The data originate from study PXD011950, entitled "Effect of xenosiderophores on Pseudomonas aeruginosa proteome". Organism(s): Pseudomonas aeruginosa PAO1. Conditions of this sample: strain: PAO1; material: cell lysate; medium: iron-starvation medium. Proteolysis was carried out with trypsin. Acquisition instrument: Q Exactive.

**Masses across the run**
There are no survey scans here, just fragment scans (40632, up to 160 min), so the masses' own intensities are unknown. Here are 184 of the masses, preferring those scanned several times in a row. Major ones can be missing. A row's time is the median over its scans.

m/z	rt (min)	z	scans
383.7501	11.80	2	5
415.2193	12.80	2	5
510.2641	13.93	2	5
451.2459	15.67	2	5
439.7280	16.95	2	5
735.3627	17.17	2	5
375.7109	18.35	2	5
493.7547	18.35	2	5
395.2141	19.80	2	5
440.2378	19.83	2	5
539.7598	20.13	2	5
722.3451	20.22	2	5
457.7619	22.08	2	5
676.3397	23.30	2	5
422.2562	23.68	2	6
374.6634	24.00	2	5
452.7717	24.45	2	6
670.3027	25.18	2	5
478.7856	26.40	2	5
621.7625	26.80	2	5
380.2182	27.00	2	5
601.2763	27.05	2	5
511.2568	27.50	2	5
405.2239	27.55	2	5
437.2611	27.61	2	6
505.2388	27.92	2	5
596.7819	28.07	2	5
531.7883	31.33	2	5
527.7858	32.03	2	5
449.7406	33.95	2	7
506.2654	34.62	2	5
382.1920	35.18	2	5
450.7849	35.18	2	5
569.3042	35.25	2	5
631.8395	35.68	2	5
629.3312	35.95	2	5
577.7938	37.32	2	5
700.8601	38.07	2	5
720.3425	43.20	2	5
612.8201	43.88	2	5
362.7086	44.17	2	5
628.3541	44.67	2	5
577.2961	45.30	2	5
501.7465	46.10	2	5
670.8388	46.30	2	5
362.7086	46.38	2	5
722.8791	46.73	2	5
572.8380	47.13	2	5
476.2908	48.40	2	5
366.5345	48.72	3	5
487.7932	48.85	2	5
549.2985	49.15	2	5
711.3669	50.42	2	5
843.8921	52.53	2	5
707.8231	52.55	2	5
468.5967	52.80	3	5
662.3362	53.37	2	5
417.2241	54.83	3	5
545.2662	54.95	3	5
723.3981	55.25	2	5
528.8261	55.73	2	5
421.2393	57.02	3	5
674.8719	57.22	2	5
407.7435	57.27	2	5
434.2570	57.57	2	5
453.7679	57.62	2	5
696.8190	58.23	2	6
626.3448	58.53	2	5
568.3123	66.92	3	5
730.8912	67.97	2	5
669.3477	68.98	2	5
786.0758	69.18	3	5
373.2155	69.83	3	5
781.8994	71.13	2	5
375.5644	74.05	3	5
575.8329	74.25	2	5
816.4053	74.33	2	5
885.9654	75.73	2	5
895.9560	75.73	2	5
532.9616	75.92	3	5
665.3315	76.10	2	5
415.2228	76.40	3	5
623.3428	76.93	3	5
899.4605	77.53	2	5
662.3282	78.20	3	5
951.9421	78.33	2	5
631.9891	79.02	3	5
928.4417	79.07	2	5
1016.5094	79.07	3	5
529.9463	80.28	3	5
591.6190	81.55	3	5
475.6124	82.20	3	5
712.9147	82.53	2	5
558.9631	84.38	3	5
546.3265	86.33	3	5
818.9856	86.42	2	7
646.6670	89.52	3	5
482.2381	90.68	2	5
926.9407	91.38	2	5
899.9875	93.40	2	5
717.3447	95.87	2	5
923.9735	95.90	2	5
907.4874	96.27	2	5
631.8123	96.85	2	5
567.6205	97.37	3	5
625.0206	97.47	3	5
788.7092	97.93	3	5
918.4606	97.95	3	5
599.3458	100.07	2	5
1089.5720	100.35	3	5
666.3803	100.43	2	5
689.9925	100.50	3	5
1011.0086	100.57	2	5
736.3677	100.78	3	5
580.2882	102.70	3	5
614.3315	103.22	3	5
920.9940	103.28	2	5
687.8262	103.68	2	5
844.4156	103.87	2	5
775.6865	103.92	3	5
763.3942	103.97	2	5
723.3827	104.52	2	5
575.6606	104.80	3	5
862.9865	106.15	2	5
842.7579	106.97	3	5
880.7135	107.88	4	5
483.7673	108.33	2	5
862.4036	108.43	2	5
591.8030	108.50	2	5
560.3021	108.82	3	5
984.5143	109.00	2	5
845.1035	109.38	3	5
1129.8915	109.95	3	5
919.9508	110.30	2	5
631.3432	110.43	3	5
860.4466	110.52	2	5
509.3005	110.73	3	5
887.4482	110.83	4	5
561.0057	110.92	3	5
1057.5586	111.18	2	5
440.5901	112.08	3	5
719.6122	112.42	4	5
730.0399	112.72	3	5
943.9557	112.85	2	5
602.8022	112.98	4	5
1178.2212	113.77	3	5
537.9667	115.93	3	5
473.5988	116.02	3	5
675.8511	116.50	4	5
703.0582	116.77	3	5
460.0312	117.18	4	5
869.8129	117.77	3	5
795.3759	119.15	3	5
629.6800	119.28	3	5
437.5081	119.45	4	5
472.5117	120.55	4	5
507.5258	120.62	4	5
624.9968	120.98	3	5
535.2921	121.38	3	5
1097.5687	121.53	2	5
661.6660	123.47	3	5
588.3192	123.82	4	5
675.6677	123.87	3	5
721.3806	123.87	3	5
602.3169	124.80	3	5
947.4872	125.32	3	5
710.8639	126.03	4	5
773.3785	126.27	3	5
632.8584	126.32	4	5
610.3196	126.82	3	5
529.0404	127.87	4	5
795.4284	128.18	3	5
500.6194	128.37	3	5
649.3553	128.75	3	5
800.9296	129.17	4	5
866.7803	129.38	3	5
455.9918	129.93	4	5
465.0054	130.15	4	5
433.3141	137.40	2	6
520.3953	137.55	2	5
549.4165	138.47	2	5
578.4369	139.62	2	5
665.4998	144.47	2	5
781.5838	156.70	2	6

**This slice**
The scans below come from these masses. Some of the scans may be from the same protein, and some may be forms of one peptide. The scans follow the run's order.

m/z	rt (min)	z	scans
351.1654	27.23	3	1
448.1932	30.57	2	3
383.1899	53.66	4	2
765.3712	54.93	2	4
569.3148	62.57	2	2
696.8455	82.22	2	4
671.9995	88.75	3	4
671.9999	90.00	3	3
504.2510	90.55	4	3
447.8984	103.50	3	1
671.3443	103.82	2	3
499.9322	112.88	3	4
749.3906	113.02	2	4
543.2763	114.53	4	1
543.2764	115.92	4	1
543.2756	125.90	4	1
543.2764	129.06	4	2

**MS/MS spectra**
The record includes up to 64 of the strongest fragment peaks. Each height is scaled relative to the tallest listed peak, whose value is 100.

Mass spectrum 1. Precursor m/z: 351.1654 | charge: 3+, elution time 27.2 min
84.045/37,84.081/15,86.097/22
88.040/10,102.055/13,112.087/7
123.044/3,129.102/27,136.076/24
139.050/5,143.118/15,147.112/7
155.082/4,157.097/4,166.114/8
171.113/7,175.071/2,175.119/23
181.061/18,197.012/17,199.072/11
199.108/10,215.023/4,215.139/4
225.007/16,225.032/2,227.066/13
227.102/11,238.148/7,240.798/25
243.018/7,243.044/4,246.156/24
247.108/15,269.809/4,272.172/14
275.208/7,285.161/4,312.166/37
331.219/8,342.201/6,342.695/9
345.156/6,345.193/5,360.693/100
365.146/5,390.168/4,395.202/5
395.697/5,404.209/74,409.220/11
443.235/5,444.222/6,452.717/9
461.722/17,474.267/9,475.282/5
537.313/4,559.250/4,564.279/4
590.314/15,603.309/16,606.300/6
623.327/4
Marked peaks:
- y1 +R, 175.119
- y2 +R, 331.219
- y2^2+, 166.114
- y4 +YE, 623.327
- y4^2+, 312.166
- y5^2+ +P, 360.693
- y5^3+, 240.798
- y6^2+ +S, 404.209
- y6^3+, 269.809
- y7^2+ +D, 461.722
- y3-NH3, 443.235
- y4-NH3, 606.300
- y6-H2O^2+, 395.202
- y6-NH3^2+, 395.697
- y7-H2O^2+, 452.717
- b2-H2O, 227.066
- a1, 102.055
- internal PYE, 390.168
- imm E-H2O, 84.045
- imm D, 88.040
- imm R-NH3, 112.087
- imm Y, 136.076
Possible sequences:
1. EDSPYERR, 99%
Source protein: phosphoribosylglycinamide formyltransferase 1 (pvdF, Q9I184)

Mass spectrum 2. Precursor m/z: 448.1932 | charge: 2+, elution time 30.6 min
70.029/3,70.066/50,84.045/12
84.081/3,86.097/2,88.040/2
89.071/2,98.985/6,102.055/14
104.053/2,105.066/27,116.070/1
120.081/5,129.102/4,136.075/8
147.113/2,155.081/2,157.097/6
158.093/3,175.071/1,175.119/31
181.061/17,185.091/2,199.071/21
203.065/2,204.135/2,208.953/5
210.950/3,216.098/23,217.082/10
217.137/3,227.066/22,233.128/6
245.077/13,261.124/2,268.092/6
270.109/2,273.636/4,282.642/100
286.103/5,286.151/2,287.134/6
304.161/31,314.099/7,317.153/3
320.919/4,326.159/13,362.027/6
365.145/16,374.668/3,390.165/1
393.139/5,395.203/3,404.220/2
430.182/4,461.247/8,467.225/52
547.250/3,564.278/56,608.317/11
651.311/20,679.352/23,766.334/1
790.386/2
Relative to scan 1, the neutral mass is about 156.10 Da lighter. Shared peaks include scan 1's y1. Shifted by that mass, divided by the ion's charge: scan 1's y4 to 467.225 (y3 here), y5^2+ to 282.642 (y4^2+ here), y6^2+ to 326.159 (y5^2+ here).
Marked peaks:
- y1 +R, 175.119
- y2 +E, 304.161
- y3 +Y, 467.225
- y4 +P, 564.278
- y4^2+, 282.642
- y5 +S, 651.311
- y5^2+, 326.159
- y6 +D, 766.334
- b2 +ED, 245.077
- y1-NH3, 158.093
- y2-H2O, 286.151
- y2-NH3, 287.134
- y4-NH3, 547.250
- y4-H2O^2+, 273.636
- y5-H2O^2+, 317.153
- y6-H2O^2+, 374.668
- b2-H2O, 227.066
- b3-H2O, 314.099
- a1, 102.055
- a2, 217.082
- internal SP-CO, 157.097
- internal DS-CO, 175.071
- internal SP, 185.091
- internal DS, 203.065
- internal PY-CO, 233.128
- internal PY, 261.124
- internal PYE, 390.165
- imm P, 70.066
- imm E-H2O, 84.045
- imm D, 88.040
- imm Y, 136.075
Possible sequences:
1. EDSPYER, 99%
Source protein: phosphoribosylglycinamide formyltransferase 1 (pvdF, Q9I184)

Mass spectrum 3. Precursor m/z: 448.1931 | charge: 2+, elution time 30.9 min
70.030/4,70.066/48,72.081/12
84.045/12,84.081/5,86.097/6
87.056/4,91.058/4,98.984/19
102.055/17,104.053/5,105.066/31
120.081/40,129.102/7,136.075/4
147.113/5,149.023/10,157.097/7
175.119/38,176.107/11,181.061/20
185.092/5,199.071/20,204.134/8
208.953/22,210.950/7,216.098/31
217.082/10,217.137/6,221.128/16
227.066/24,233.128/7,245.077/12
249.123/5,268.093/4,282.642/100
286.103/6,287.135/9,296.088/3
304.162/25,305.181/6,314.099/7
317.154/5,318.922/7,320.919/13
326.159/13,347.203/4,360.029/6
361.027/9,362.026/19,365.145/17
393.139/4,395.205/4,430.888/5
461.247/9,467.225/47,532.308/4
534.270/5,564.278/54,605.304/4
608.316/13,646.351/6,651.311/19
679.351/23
Same precursor as scan 2 and at about the same time. The peaks in common include scan 2's b2, y1, y2, y3, y4, y4^2+, y5 and y5^2+.
Marked peaks:
- y1 +R, 175.119
- y2 +E, 304.162
- y3 +Y, 467.225
- y4 +P, 564.278
- y4^2+, 282.642
- y5 +S, 651.311
- y5^2+, 326.159
- b2 +ED, 245.077
- y2-NH3, 287.135
- y5-H2O^2+, 317.154
- b2-H2O, 227.066
- b3-H2O, 314.099
- a1, 102.055
- a2, 217.082
- internal SP-CO, 157.097
- internal SP, 185.092
- imm P, 70.066
- imm E-H2O, 84.045
- imm Y, 136.075
Possible sequences:
1. EDSPYER, 99%
Source protein: phosphoribosylglycinamide formyltransferase 1 (pvdF, Q9I184)
Likely interfering peptide: SQAFNTAR, 2+, precursor 447.73. Ions: b2 216.098, y3 347.203, y4 461.247, y5 608.316, y6 679.351

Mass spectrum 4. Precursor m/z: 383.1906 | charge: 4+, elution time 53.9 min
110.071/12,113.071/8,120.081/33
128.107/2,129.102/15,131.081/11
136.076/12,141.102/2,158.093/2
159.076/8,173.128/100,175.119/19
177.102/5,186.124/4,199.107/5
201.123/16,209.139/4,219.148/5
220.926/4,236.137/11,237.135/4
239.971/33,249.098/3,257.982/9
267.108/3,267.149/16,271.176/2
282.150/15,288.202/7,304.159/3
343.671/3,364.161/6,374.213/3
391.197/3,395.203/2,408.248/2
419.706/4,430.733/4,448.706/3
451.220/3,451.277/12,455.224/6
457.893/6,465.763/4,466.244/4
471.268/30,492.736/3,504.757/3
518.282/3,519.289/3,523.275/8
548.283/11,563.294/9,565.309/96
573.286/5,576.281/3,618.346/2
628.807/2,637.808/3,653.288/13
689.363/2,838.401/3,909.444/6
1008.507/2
Marked peaks:
- y1 +R, 175.119
- y2 +E, 304.159
- y5 +SDF, 653.288
- y6^2+ +K, 391.197
- y7 +G, 838.401
- y7^2+, 419.706
- y8 +A, 909.444
- y8^2+, 455.224
- y9 +V, 1008.507
- y9^2+, 504.757
- y10^2+ +H, 573.286
- y11^2+ +E, 637.808
- y12^3+ +P, 457.893
- y12^4+, 343.671
- b2 +GT, 159.076
- y1-NH3, 158.093
- y11-H2O^2+, 628.807
- a2, 131.081
- internal PEH, 364.161
- imm H, 110.071
- imm F, 120.081
Possible sequences:
1. GTPEHVAGKSDFER, 99%
Source protein: phosphoribosylglycinamide formyltransferase 1 (pvdF, Q9I184)

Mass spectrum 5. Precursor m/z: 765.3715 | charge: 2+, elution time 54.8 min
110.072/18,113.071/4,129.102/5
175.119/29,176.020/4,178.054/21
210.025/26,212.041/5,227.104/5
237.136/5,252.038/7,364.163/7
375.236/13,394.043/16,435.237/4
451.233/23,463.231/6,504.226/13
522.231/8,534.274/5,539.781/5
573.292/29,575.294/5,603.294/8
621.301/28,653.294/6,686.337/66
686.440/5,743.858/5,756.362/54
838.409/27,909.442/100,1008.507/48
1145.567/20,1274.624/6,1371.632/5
Same neutral mass as scan 4, at another charge. The peaks in common include scan 4's y1, y5, y7, y8, y9 and y10^2+.
Marked peaks:
- y1 +R, 175.119
- y3 +FE, 451.233
- y5 +SD, 653.294
- y7 +GK, 838.409
- y8 +A, 909.442
- y9 +V, 1008.507
- y10 +H, 1145.567
- y10^2+, 573.292
- y11 +E, 1274.624
- y12^2+ +P, 686.337
- b5, 522.231
- b6 +V, 621.301
- b5-H2O, 504.226
- b6-H2O, 603.294
- prec-H2O^2+, 756.362
- internal PE, 227.104
- internal HV, 237.136
- internal PEH, 364.163
- internal PEHV, 463.231
- imm H, 110.072
Possible sequences:
1. GTPEHVAGKSDFER, 99%
Source protein: phosphoribosylglycinamide formyltransferase 1 (pvdF, Q9I184)

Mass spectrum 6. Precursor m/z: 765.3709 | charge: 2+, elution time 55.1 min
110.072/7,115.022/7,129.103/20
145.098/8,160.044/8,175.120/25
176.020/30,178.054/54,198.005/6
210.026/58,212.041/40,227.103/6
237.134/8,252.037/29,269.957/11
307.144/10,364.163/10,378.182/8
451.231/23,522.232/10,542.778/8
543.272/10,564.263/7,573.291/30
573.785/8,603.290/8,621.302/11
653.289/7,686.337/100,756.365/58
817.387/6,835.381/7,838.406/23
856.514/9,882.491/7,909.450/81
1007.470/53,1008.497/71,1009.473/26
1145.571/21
Same precursor as scan 5 and at about the same time. Recurring here: scan 5's y1, y3, y5, y7, y8, y10, y10^2+ and y12^2+.
Marked peaks:
- y1 +R, 175.120
- y3 +FE, 451.231
- y5 +SD, 653.289
- y7 +GK, 838.406
- y8 +A, 909.450
- y10 +HV, 1145.571
- y10^2+, 573.291
- y12^2+ +PE, 686.337
- b5, 522.232
- b6 +V, 621.302
- b6-H2O, 603.290
- prec-H2O^2+, 756.365
- internal PE, 227.103
- internal HV, 237.134
- internal PEH, 364.163
- imm H, 110.072
Possible sequences:
1. GTPEHVAGKSDFER, 99%
Source protein: phosphoribosylglycinamide formyltransferase 1 (pvdF, Q9I184)

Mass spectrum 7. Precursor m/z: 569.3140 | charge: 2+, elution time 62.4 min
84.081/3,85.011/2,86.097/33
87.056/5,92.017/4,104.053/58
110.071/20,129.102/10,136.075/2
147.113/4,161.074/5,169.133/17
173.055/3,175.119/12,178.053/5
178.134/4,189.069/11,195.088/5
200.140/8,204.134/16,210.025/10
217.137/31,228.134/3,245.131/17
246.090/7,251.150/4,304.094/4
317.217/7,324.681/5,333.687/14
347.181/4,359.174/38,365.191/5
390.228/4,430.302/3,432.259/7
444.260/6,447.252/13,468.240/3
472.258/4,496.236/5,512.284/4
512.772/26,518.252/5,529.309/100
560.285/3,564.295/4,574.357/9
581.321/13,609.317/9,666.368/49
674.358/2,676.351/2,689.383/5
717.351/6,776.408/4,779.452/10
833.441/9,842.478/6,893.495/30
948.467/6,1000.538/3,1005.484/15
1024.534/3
Marked peaks:
- y1 +R, 175.119
- y4 +GVT, 432.259
- y5 +P, 529.309
- y6 +H, 666.368
- y6^2+, 333.687
- y7 +I, 779.452
- y7^2+, 390.228
- y8 +N, 893.495
- y8^2+, 447.252
- y9 +M, 1024.534
- y9^2+, 512.772
- b2 +IM, 245.131
- b3 +N, 359.174
- b4 +I, 472.258
- b5 +H, 609.317
- y5-NH3, 512.284
- y6-H2O^2+, 324.681
- a2, 217.137
- a5, 581.321
- internal NI-CO, 200.140
- internal NI, 228.134
- internal MN, 246.090
- internal IH, 251.150
- internal NIH, 365.191
- internal MNIH, 496.236
- imm L/I, 86.097
- imm N, 87.056
- imm M, 104.053
- imm H, 110.071
Possible sequences:
1. IMNIHPGVTR, 99%
Source protein: phosphoribosylglycinamide formyltransferase 1 (pvdF, Q9I184)

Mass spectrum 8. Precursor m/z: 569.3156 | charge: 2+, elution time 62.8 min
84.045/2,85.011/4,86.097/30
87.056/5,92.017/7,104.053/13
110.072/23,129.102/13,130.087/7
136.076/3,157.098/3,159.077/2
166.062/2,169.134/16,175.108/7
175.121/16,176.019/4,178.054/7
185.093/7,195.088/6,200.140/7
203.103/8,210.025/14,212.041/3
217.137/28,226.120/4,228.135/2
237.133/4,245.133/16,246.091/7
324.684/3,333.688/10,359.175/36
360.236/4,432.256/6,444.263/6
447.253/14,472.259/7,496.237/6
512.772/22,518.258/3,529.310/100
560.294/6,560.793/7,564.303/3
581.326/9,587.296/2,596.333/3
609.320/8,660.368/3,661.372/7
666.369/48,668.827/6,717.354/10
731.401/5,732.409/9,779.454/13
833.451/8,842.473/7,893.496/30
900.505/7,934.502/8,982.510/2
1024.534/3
The same precursor as scan 7 and at about the same time. The peaks in common include scan 7's y5, y6, y6^2+, y7, y8, y8^2+, y9 and y9^2+.
Marked peaks:
- y1 +R, 175.121
- y4 +GVT, 432.256
- y5 +P, 529.310
- y6 +H, 666.369
- y6^2+, 333.688
- y7 +I, 779.454
- y8 +N, 893.496
- y8^2+, 447.253
- y9 +M, 1024.534
- y9^2+, 512.772
- b2 +IM, 245.133
- b3 +N, 359.175
- b4 +I, 472.259
- b5 +H, 609.320
- y6-H2O^2+, 324.684
- a2, 217.137
- a4, 444.263
- a5, 581.326
- internal GV-CO, 129.102
- internal GV, 157.098
- internal NI-CO, 200.140
- internal NI, 228.135
- internal MN, 246.091
- internal MNIH, 496.237
- imm L/I, 86.097
- imm N, 87.056
- imm M, 104.053
- imm H, 110.072
Possible sequences:
1. IMNIHPGVTR, 99%
Source protein: phosphoribosylglycinamide formyltransferase 1 (pvdF, Q9I184)

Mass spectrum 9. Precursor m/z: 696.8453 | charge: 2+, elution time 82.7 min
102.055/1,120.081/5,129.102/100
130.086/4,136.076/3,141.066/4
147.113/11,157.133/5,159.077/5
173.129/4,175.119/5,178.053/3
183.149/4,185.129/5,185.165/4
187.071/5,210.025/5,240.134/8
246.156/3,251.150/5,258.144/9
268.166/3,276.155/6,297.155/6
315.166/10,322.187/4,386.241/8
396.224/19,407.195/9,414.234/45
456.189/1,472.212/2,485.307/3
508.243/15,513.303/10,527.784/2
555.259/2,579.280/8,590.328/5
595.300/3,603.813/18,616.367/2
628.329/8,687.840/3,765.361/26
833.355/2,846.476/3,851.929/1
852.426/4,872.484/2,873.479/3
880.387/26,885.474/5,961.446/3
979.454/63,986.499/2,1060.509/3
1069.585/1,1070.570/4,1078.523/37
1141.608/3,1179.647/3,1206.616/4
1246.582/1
Marked peaks:
- y1 +K, 147.113
- y2 +E, 276.155
- y3 +M, 407.195
- y4 +T, 508.243
- y5 +A, 579.280
- y6 +W, 765.361
- y7 +D, 880.387
- y8 +V, 979.454
- y9 +V, 1078.523
- y10 +K, 1206.616
- y10^2+, 603.813
- b2 +GE, 187.071
- b3 +K, 315.166
- b4 +V, 414.234
- b5 +V, 513.303
- b6 +D, 628.329
- b9 +WAT, 986.499
- b11 +ME, 1246.582
- y1-H2O, 129.102
- y1-NH3, 130.086
- y2-H2O, 258.144
- y8-H2O, 961.446
- y9-H2O, 1060.509
- y10-NH3^2+, 595.300
- b3-H2O, 297.155
- b4-H2O, 396.224
- a2, 159.077
- a4, 386.241
- a5, 485.307
- prec-H2O^2+, 687.840
- imm E, 102.055
Possible sequences:
1. GEKVVDWATMEK, 99%
Source protein: phosphoribosylglycinamide formyltransferase 1 (pvdF, Q9I184)

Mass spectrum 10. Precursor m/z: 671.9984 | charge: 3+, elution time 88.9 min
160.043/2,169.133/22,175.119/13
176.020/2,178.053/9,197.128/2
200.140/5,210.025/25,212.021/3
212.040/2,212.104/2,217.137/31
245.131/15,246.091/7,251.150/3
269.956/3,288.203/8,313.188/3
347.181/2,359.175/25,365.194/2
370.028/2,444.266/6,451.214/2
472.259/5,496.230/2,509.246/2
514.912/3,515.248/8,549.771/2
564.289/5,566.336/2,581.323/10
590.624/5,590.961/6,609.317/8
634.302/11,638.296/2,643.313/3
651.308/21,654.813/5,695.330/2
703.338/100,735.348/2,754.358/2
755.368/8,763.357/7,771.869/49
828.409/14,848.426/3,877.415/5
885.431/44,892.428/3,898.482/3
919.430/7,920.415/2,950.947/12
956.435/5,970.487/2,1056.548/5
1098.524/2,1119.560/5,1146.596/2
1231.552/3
Compared with scan 8, the neutral mass is about 876.36 Da heavier. Recurring here: scan 8's b2, b3, b4, b5 and y1. Moved by the same mass, divided by the ion's charge: that scan's y6^2+ to 771.869 (y13^2+ here), y8^2+ to 885.431 (y15^2+ here), y9^2+ to 950.947 (y16^2+ here).
Marked peaks:
- y1 +R, 175.119
- y5, 651.308
- y11^2+, 654.813
- y12^2+ +P, 703.338
- y13^2+ +H, 771.869
- y14^2+ +I, 828.409
- y15^2+ +N, 885.431
- y15^3+, 590.624
- y16^2+ +M, 950.947
- y16^3+, 634.302
- b2 +IM, 245.131
- b3 +N, 359.175
- b4 +I, 472.259
- b5 +H, 609.317
- y13-NH3^2+, 763.357
- a2, 217.137
- a4, 444.266
- a5, 581.323
- internal MN, 246.091
- internal IH, 251.150
- internal NIH, 365.194
- internal MNIH, 496.230
- y15^3+ isotope, 590.961
Possible sequences:
1. IMNIHPGVTREDSPYER, 99%
Source protein: phosphoribosylglycinamide formyltransferase 1 (pvdF, Q9I184)

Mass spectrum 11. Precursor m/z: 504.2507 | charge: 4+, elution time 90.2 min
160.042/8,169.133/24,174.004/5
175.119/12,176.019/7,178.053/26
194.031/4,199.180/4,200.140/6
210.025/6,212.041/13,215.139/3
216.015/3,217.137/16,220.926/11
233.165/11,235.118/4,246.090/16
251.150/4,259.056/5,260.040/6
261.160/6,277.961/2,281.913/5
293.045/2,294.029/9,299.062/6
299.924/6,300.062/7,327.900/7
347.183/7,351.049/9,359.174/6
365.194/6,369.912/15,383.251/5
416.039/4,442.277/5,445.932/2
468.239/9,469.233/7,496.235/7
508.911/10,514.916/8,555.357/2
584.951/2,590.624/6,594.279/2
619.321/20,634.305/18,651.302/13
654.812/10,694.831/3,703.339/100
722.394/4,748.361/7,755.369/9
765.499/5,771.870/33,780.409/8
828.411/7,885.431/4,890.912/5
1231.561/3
Same neutral mass as scan 10, in a different charge state. The peaks in common include scan 10's y1, y11^2+, y12^2+, y13^2+, y14^2+, y15^2+, y15^3+ and y16^3+.
Marked peaks:
- y1 +R, 175.119
- y11^2+, 654.812
- y12^2+ +P, 703.339
- y12^3+, 469.233
- y13^2+ +H, 771.870
- y13^3+, 514.916
- y14^2+ +I, 828.411
- y15^2+ +N, 885.431
- y15^3+, 590.624
- y16^3+ +M, 634.305
- b3 +IMN, 359.174
- y12-NH3^2+, 694.831
- a2, 217.137
- internal HP, 235.118
- internal MN, 246.090
- internal IH, 251.150
- internal NIH, 365.194
- internal MNIH, 496.235
Possible sequences:
1. IMNIHPGVTREDSPYER, 99%
Source protein: phosphoribosylglycinamide formyltransferase 1 (pvdF, Q9I184)

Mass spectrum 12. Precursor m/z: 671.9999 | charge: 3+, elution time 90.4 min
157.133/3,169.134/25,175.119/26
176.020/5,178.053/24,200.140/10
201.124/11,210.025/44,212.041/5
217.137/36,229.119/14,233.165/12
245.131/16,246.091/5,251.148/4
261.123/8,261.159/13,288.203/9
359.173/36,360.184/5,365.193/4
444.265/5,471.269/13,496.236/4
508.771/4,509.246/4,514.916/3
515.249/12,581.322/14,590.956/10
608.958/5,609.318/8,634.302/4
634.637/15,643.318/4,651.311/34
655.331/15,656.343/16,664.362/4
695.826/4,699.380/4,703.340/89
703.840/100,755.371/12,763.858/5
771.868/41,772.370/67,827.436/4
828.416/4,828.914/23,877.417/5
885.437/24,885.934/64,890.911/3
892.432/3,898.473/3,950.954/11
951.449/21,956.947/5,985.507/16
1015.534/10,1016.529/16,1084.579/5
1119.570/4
The same neutral mass as scan 11, at another charge and at about the same time. Recurring here: scan 11's b3, y1, y12^2+, y13^2+, y14^2+, y15^2+ and y16^3+.
Marked peaks:
- y1 +R, 175.119
- y5, 651.311
- y12^2+, 703.340
- y13^2+ +H, 771.868
- y14^2+ +I, 828.416
- y15^2+ +N, 885.437
- y16^2+ +M, 950.954
- y16^3+, 634.302
- b2 +IM, 245.131
- b3 +N, 359.173
- b5 +IH, 609.318
- a2, 217.137
- a5, 581.322
- internal NIH, 365.193
- internal MNIH, 496.236
- y12^2+ isotope, 703.840
- y13^2+ isotope, 772.370
- y16^2+ isotope, 951.449
Possible sequences:
1. IMNIHPGVTREDSPYER, 90%
Source protein: phosphoribosylglycinamide formyltransferase 1 (pvdF, Q9I184)

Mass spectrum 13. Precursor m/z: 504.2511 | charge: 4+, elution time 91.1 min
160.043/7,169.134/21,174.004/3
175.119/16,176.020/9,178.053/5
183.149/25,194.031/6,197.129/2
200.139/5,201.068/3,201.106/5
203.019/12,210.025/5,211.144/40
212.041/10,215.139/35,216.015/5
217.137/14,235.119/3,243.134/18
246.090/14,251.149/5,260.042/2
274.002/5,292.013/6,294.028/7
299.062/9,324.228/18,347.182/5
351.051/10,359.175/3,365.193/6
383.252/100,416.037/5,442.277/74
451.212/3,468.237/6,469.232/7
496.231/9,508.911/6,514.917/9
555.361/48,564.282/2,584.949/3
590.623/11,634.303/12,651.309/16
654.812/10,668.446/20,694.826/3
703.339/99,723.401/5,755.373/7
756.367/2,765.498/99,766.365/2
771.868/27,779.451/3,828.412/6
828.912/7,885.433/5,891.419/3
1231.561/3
Same precursor as scan 11. Recurring here: that scan's y12^2+, y12^3+, y13^2+, y13^3+, y14^2+, y15^2+, y15^3+ and y16^3+.
Marked peaks:
- y1 +R, 175.119
- y4 +PYE, 564.282
- y5 +S, 651.309
- y11^2+, 654.812
- y12^2+ +P, 703.339
- y12^3+, 469.232
- y13^2+ +H, 771.868
- y13^3+, 514.917
- y14^2+ +I, 828.412
- y15^2+ +N, 885.433
- y15^3+, 590.623
- y16^3+ +M, 634.303
- b3 +IMN, 359.175
- y12-NH3^2+, 694.826
- a2, 217.137
- internal NIH, 365.193
- internal MNIH, 496.231
- y14^2+ isotope, 828.912
Possible sequences:
1. IMNIHPGVTREDSPYER, 99%
Source protein: phosphoribosylglycinamide formyltransferase 1 (pvdF, Q9I184)

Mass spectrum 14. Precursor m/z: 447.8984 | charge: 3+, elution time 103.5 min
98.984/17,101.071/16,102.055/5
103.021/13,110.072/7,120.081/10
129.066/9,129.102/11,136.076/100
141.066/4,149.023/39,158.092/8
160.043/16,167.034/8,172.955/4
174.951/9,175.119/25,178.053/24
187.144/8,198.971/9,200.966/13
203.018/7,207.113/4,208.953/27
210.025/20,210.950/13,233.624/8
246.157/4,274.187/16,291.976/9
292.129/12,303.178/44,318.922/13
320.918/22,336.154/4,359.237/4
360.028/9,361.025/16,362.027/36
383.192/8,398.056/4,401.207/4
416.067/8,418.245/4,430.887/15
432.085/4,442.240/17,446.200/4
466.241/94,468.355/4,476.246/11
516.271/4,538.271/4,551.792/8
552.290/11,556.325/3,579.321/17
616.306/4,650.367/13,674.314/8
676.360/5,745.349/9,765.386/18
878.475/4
Marked peaks:
- y1 +R, 175.119
- y2 +A, 246.157
- y3 +G, 303.178
- y4 +Y, 466.241
- y4^2+, 233.624
- y5 +L, 579.321
- y6 +A, 650.367
- y7 +D, 765.386
- y7^2+, 383.192
- y8 +L, 878.475
- b2 +GA, 129.066
- b3 +Y, 292.129
- y1-NH3, 158.092
- b5-H2O, 446.200
- b7-H2O, 674.314
- b8-H2O, 745.349
- a2, 101.071
- internal YAT, 336.154
- imm Y, 136.076
Possible sequences:
1. GAYATLDALYGAR, 99%
Source protein: phosphoribosylglycinamide formyltransferase 1 (pvdF, Q9I184)

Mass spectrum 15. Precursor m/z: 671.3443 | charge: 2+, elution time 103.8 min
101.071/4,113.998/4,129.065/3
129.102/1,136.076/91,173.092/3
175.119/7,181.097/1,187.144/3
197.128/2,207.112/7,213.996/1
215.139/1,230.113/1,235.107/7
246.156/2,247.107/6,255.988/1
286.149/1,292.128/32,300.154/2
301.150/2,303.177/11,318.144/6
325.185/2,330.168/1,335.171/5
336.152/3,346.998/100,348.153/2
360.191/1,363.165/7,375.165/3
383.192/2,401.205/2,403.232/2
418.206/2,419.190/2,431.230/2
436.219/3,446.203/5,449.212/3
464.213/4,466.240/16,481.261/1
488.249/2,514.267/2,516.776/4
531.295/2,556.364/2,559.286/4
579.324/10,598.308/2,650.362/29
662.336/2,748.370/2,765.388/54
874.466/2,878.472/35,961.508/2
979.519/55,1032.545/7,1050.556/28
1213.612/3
Same neutral mass as scan 14, at another charge and at about the same time. Recurring here: that scan's y1, y2, y3, y4, y5, y6, y7 and y8.
Marked peaks:
- y1 +R, 175.119
- y2 +A, 246.156
- y3 +G, 303.177
- y4 +Y, 466.240
- y5 +L, 579.324
- y6 +A, 650.362
- y7 +D, 765.388
- y8 +L, 878.472
- y9 +T, 979.519
- y10 +A, 1050.556
- y11 +Y, 1213.612
- b2 +GA, 129.065
- b3 +Y, 292.128
- b4 +A, 363.165
- b5 +T, 464.213
- y3-NH3, 286.149
- y4-NH3, 449.212
- y8-NH3^2+, 431.230
- y9-H2O, 961.508
- y9-H2O^2+, 481.261
- y10-H2O, 1032.545
- y10-H2O^2+, 516.776
- y11-H2O^2+, 598.308
- b5-H2O, 446.203
- b6-H2O, 559.286
- a2, 101.071
- a4, 335.171
- a5, 436.219
- prec-H2O^2+, 662.336
- internal AT, 173.092
- internal TL-CO, 187.144
- internal TL-H2O, 197.128
- internal AY-CO, 207.112
- internal TL, 215.139
- internal AY, 235.107
- internal LDA, 300.154
- internal YAT-H2O, 318.144
- internal TLD, 330.168
- internal YAT, 336.152
- internal ATLD, 401.205
- imm Y, 136.076
Possible sequences:
1. GAYATLDALYGAR, 99%
Source protein: phosphoribosylglycinamide formyltransferase 1 (pvdF, Q9I184)

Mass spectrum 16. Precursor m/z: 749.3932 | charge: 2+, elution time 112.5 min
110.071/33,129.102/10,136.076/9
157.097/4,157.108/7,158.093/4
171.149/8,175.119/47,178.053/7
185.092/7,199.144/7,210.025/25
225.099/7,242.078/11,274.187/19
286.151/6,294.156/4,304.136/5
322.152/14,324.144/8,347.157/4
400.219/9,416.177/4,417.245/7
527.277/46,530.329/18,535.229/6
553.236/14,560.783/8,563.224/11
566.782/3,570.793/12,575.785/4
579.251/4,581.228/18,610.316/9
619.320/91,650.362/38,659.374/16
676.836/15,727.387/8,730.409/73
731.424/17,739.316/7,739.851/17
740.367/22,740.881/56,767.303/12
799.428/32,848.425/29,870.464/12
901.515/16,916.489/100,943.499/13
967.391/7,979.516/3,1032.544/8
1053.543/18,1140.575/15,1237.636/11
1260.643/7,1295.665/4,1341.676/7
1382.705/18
Against scan 15, the neutral mass is about 156.10 Da heavier. The peaks in common include scan 15's y1, y6 and y9.
Marked peaks:
- y1 +R, 175.119
- y6, 650.362
- y9 +TLD, 979.516
- y13, 1341.676
- b8, 848.425
- b10 +AL, 1032.544
- y1-H2O, 157.108
- y1-NH3, 158.093
- y3-NH3, 286.151
- prec-NH3^2+, 740.881
- imm Y, 136.076
Possible sequences:
1. RGAYATLDALYGAR, 90%
Source protein: phosphoribosylglycinamide formyltransferase 1 (pvdF, Q9I184)
Likely interfering peptide: GSDPSHWAELLER, 2+, precursor 748.86. Ions: y3 417.245, y4 530.329, b6 581.228, y5 659.374, y6 730.409, y7 916.489, b9 967.391, y8 1053.543, y9 1140.575, y10 1237.636

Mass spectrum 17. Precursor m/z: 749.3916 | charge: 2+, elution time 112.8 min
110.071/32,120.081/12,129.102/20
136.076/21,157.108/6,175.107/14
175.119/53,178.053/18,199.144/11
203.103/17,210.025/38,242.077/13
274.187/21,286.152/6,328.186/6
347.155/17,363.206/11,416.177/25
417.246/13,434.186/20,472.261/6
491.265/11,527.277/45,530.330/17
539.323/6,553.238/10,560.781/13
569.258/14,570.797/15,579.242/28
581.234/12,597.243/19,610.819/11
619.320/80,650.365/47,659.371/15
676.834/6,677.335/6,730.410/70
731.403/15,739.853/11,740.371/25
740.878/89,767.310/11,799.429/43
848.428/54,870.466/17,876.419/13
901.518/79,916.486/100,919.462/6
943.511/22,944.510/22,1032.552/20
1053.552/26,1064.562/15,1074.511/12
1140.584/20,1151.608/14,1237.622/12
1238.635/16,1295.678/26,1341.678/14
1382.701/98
Same precursor as scan 16 and at about the same time. Shared peaks include scan 16's b8, b10, y1, y6 and y13.
Marked peaks:
- y1 +R, 175.119
- y6, 650.365
- y13, 1341.678
- b8, 848.428
- b9 +A, 919.462
- b10 +L, 1032.552
- y1-H2O, 157.108
- y3-NH3, 286.152
- prec-NH3^2+, 740.878
- imm Y, 136.076
Possible sequences:
1. RGAYATLDALYGAR, 90%
Source protein: phosphoribosylglycinamide formyltransferase 1 (pvdF, Q9I184)
Likely interfering peptide: GSDPSHWAELLER, 2+, precursor 748.86. Ions: y3 417.246, y4 530.330, b6 581.234, y5 659.371, y6 730.410, b7 767.310, y7 916.486, y8 1053.552, y9 1140.584

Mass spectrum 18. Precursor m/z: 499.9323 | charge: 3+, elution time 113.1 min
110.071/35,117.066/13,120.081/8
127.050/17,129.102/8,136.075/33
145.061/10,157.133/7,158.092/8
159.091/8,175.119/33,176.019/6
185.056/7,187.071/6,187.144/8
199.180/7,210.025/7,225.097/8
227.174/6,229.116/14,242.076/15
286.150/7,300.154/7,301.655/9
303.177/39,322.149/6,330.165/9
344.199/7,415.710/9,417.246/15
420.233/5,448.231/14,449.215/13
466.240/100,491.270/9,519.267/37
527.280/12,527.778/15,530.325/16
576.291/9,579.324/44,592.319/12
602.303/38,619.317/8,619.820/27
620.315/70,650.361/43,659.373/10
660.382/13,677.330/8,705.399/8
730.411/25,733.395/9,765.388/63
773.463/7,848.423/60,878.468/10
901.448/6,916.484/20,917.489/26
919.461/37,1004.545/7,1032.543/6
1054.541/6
The same neutral mass as scan 16, at another charge. Shared peaks include that scan's b8, b10, y1 and y6.
Marked peaks:
- y1 +R, 175.119
- y3 +GA, 303.177
- y4 +Y, 466.240
- y5 +L, 579.324
- y6 +A, 650.361
- y7 +D, 765.388
- y8 +L, 878.468
- b4, 448.231
- b5 +A, 519.267
- b6 +T, 620.315
- b7 +L, 733.395
- b8 +D, 848.423
- b9 +A, 919.461
- b10 +L, 1032.543
- y1-NH3, 158.092
- y3-NH3, 286.150
- y4-NH3, 449.215
- b6-H2O, 602.303
- b6-H2O^2+, 301.655
- b8-H2O^2+, 415.710
- b9-H2O, 901.448
- a4, 420.233
- a5, 491.270
- a6, 592.319
- a7, 705.399
- a10, 1004.545
- internal DA, 187.071
- internal LD, 229.116
- internal LDA, 300.154
- internal TLD, 330.165
- imm Y, 136.075
Possible sequences:
1. RGAYATLDALYGAR, 99%
Source protein: phosphoribosylglycinamide formyltransferase 1 (pvdF, Q9I184)
Likely interfering peptide: GSDPSHWAELLER, 3+, precursor 499.58. Ions: b2 145.061, y3 417.246, y4 530.325, y5 659.373, y6 730.411, y7 916.484

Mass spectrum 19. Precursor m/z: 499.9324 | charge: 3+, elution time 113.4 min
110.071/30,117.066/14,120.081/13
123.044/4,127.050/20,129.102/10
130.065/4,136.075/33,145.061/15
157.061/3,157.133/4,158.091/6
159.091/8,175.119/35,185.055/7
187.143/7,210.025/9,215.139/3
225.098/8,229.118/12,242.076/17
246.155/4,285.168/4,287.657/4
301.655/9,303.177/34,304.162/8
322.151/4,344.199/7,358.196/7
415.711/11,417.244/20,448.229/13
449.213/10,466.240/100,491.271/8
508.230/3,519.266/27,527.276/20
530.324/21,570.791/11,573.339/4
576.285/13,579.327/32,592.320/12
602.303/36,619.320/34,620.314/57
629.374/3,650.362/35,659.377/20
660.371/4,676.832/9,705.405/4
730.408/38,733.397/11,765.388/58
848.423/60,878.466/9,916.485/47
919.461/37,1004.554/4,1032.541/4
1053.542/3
Same precursor as scan 18 and at about the same time. The peaks in common include scan 18's b10, y1, y3, y4, y5, y6, y7 and y8.
Marked peaks:
- y1 +R, 175.119
- y2 +A, 246.155
- y3 +G, 303.177
- y4 +Y, 466.240
- y5 +L, 579.327
- y6 +A, 650.362
- y7 +D, 765.388
- y8 +L, 878.466
- b3 +RGA, 285.168
- b4 +Y, 448.229
- b5 +A, 519.266
- b6 +T, 620.314
- b7 +L, 733.397
- b8 +D, 848.423
- b9 +A, 919.461
- b10 +L, 1032.541
- y1-NH3, 158.091
- y4-NH3, 449.213
- b6-H2O, 602.303
- b6-H2O^2+, 301.655
- b7-H2O^2+, 358.196
- b8-H2O^2+, 415.711
- a5, 491.271
- a6, 592.320
- a7, 705.405
- a10, 1004.554
- internal TL-CO, 187.143
- internal TL, 215.139
- internal LD, 229.118
- imm Y, 136.075
Possible sequences:
1. RGAYATLDALYGAR, 99%
Source protein: phosphoribosylglycinamide formyltransferase 1 (pvdF, Q9I184)
Likely interfering peptide: GSDPSHWAELLER, 3+, precursor 499.58. Ions: b2 145.061, y2 304.162, y3 417.244, y6 730.408, y7 916.485, y8 1053.542

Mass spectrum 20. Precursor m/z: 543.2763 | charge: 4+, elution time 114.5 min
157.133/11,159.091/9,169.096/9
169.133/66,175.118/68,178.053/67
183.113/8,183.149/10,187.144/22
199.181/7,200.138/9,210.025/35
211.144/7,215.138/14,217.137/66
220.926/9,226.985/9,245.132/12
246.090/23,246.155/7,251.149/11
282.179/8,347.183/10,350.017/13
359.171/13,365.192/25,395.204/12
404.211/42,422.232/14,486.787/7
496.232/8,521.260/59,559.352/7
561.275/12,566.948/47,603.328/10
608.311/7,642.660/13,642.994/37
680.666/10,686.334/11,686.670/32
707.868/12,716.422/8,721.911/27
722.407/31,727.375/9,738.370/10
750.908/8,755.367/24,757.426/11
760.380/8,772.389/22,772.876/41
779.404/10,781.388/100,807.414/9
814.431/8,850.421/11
Against scan 12, the neutral mass is about 156.10 Da heavier. Recurring here: scan 12's b2, b3 and y1. Shifted by that mass, divided by the ion's charge: scan 12's y5 to 807.414 (y6 here), y12^2+ to 781.388 (y13^2+ here), y16^3+ to 686.334 (y17^3+ here).
Marked peaks:
- y1 +R, 175.118
- y6, 807.414
- y6^2+, 404.211
- y13^2+, 781.388
- y13^3+, 521.260
- y14^3+ +H, 566.948
- y16^3+ +NI, 642.660
- y17^3+ +M, 686.334
- b2 +IM, 245.132
- b3 +N, 359.171
- y6-H2O^2+, 395.204
- y13-H2O^2+, 772.389
- y13-NH3^2+, 772.876
- a2, 217.137
- internal MN, 246.090
- internal IH, 251.149
- internal NIH, 365.192
- internal MNIH, 496.232
Possible sequences:
1. IMNIHPGVTREDSPYERR, 90%
Source protein: phosphoribosylglycinamide formyltransferase 1 (pvdF, Q9I184)

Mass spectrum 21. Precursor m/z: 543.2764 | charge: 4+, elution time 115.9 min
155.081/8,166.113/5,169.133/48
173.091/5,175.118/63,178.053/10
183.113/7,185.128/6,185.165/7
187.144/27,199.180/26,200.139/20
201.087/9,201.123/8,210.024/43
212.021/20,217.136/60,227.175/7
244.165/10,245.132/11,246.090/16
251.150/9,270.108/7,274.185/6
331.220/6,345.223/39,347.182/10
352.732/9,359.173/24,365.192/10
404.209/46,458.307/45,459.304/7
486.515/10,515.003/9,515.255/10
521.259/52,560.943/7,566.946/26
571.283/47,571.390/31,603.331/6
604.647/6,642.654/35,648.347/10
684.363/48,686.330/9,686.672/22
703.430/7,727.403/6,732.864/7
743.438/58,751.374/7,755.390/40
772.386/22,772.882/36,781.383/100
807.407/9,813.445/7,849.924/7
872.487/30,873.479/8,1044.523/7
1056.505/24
The same precursor as scan 20. Shared peaks include scan 20's y1, y6, y6^2+, y13^2+, y13^3+, y14^3+, y16^3+ and y17^3+.
Marked peaks:
- y1 +R, 175.118
- y2 +R, 331.220
- y2^2+, 166.113
- y6, 807.407
- y6^2+, 404.209
- y12^2+, 732.864
- y13^2+ +P, 781.383
- y13^3+, 521.259
- y14^2+ +H, 849.924
- y14^3+, 566.946
- y15^3+ +I, 604.647
- y16^3+ +N, 642.654
- y17^3+ +M, 686.330
- y17^4+, 515.003
- b2 +IM, 245.132
- b3 +N, 359.173
- y13-H2O^2+, 772.386
- y13-NH3^2+, 772.882
- a2, 217.136
- internal NIH, 365.192
- y17^4+ isotope, 515.255
Possible sequences:
1. IMNIHPGVTREDSPYERR, 99%
Source protein: phosphoribosylglycinamide formyltransferase 1 (pvdF, Q9I184)

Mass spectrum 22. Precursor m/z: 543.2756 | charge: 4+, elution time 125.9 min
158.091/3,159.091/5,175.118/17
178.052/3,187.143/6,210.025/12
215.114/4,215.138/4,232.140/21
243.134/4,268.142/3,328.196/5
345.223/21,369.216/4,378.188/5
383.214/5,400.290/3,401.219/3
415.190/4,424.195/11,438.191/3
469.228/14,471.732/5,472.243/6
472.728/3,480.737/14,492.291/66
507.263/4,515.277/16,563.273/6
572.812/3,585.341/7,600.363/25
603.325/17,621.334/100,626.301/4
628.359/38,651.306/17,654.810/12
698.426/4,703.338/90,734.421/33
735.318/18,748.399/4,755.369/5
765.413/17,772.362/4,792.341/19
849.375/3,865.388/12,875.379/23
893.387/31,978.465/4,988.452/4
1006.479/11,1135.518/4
Relative to scan 12, the neutral mass is about 156.10 Da heavier. The peaks in common include scan 12's y1, y5 and y12^2+. Shifted by that mass: that scan's b3 to 515.277 (b4 here), b5 to 765.413 (b6 here).
Marked peaks:
- y1 +R, 175.118
- y5, 651.306
- y10^2+, 626.301
- y11^2+ +G, 654.810
- y12^2+ +P, 703.338
- y12^3+, 469.228
- b4, 515.277
- b5 +I, 628.359
- b6 +H, 765.413
- b6^2+, 383.214
- b13^3+, 507.263
- y1-NH3, 158.091
- y9-NH3, 1135.518
- b6-NH3, 748.399
- a5, 600.363
Possible sequences:
1. RIMNIHPGVTREDSPYER, 90%
Source protein: phosphoribosylglycinamide formyltransferase 1 (pvdF, Q9I184)
Likely interfering peptide: GRYWGDGTLEFLGR, 3+, precursor 542.94. Ions: y2 232.140, y3 345.223, y4 492.291, b4 563.273, y5 621.334, y6 734.421, b6 735.318, b7 792.341, b8 893.387, b9 1006.479

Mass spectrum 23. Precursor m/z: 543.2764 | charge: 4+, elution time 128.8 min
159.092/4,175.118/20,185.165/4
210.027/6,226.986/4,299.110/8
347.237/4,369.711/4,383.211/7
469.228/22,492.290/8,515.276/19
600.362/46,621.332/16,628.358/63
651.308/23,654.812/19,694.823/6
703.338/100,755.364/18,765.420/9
Same precursor as scan 22, but 3 min later. The peaks in common include scan 22's b5, b6, b6^2+, y1, y5, y11^2+, y12^2+ and y12^3+.
Marked peaks:
- y1 +R, 175.118
- y5, 651.308
- y11^2+, 654.812
- y12^2+ +P, 703.338
- y12^3+, 469.228
- b4, 515.276
- b5 +I, 628.358
- b6 +H, 765.420
- b6^2+, 383.211
- y12-NH3^2+, 694.823
- a5, 600.362
Possible sequences:
1. RIMNIHPGVTREDSPYER, 90%
Source protein: phosphoribosylglycinamide formyltransferase 1 (pvdF, Q9I184)

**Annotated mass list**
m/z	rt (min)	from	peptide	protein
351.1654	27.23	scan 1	EDSPYERR	pvdF
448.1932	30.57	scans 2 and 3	EDSPYER	pvdF
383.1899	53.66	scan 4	GTPEHVAGKSDFER	pvdF
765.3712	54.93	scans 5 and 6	GTPEHVAGKSDFER	pvdF
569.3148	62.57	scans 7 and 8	IMNIHPGVTR	pvdF
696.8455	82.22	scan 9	GEKVVDWATMEK	pvdF
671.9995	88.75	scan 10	IMNIHPGVTREDSPYER	pvdF
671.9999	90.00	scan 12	IMNIHPGVTREDSPYER	pvdF
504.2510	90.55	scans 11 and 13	IMNIHPGVTREDSPYER	pvdF
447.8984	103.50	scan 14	GAYATLDALYGAR	pvdF
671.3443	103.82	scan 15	GAYATLDALYGAR	pvdF
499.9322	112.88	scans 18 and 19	RGAYATLDALYGAR	pvdF
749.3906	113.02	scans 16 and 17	RGAYATLDALYGAR	pvdF
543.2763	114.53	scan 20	IMNIHPGVTREDSPYERR	pvdF
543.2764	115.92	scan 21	IMNIHPGVTREDSPYERR	pvdF
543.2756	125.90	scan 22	RIMNIHPGVTREDSPYER	pvdF
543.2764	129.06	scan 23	RIMNIHPGVTREDSPYER	pvdF

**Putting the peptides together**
- Scans 1, 2, 3, 4, 5, 6, 7, 8, 9, 10, 11, 12, 13, 14, 15, 16, 17, 18, 19, 20, 21, 22 and 23: 10 peptides of phosphoribosylglycinamide formyltransferase 1 (pvdF, Q9I184). These scans cover residues 116-129 and 165-208 of its 275 residues.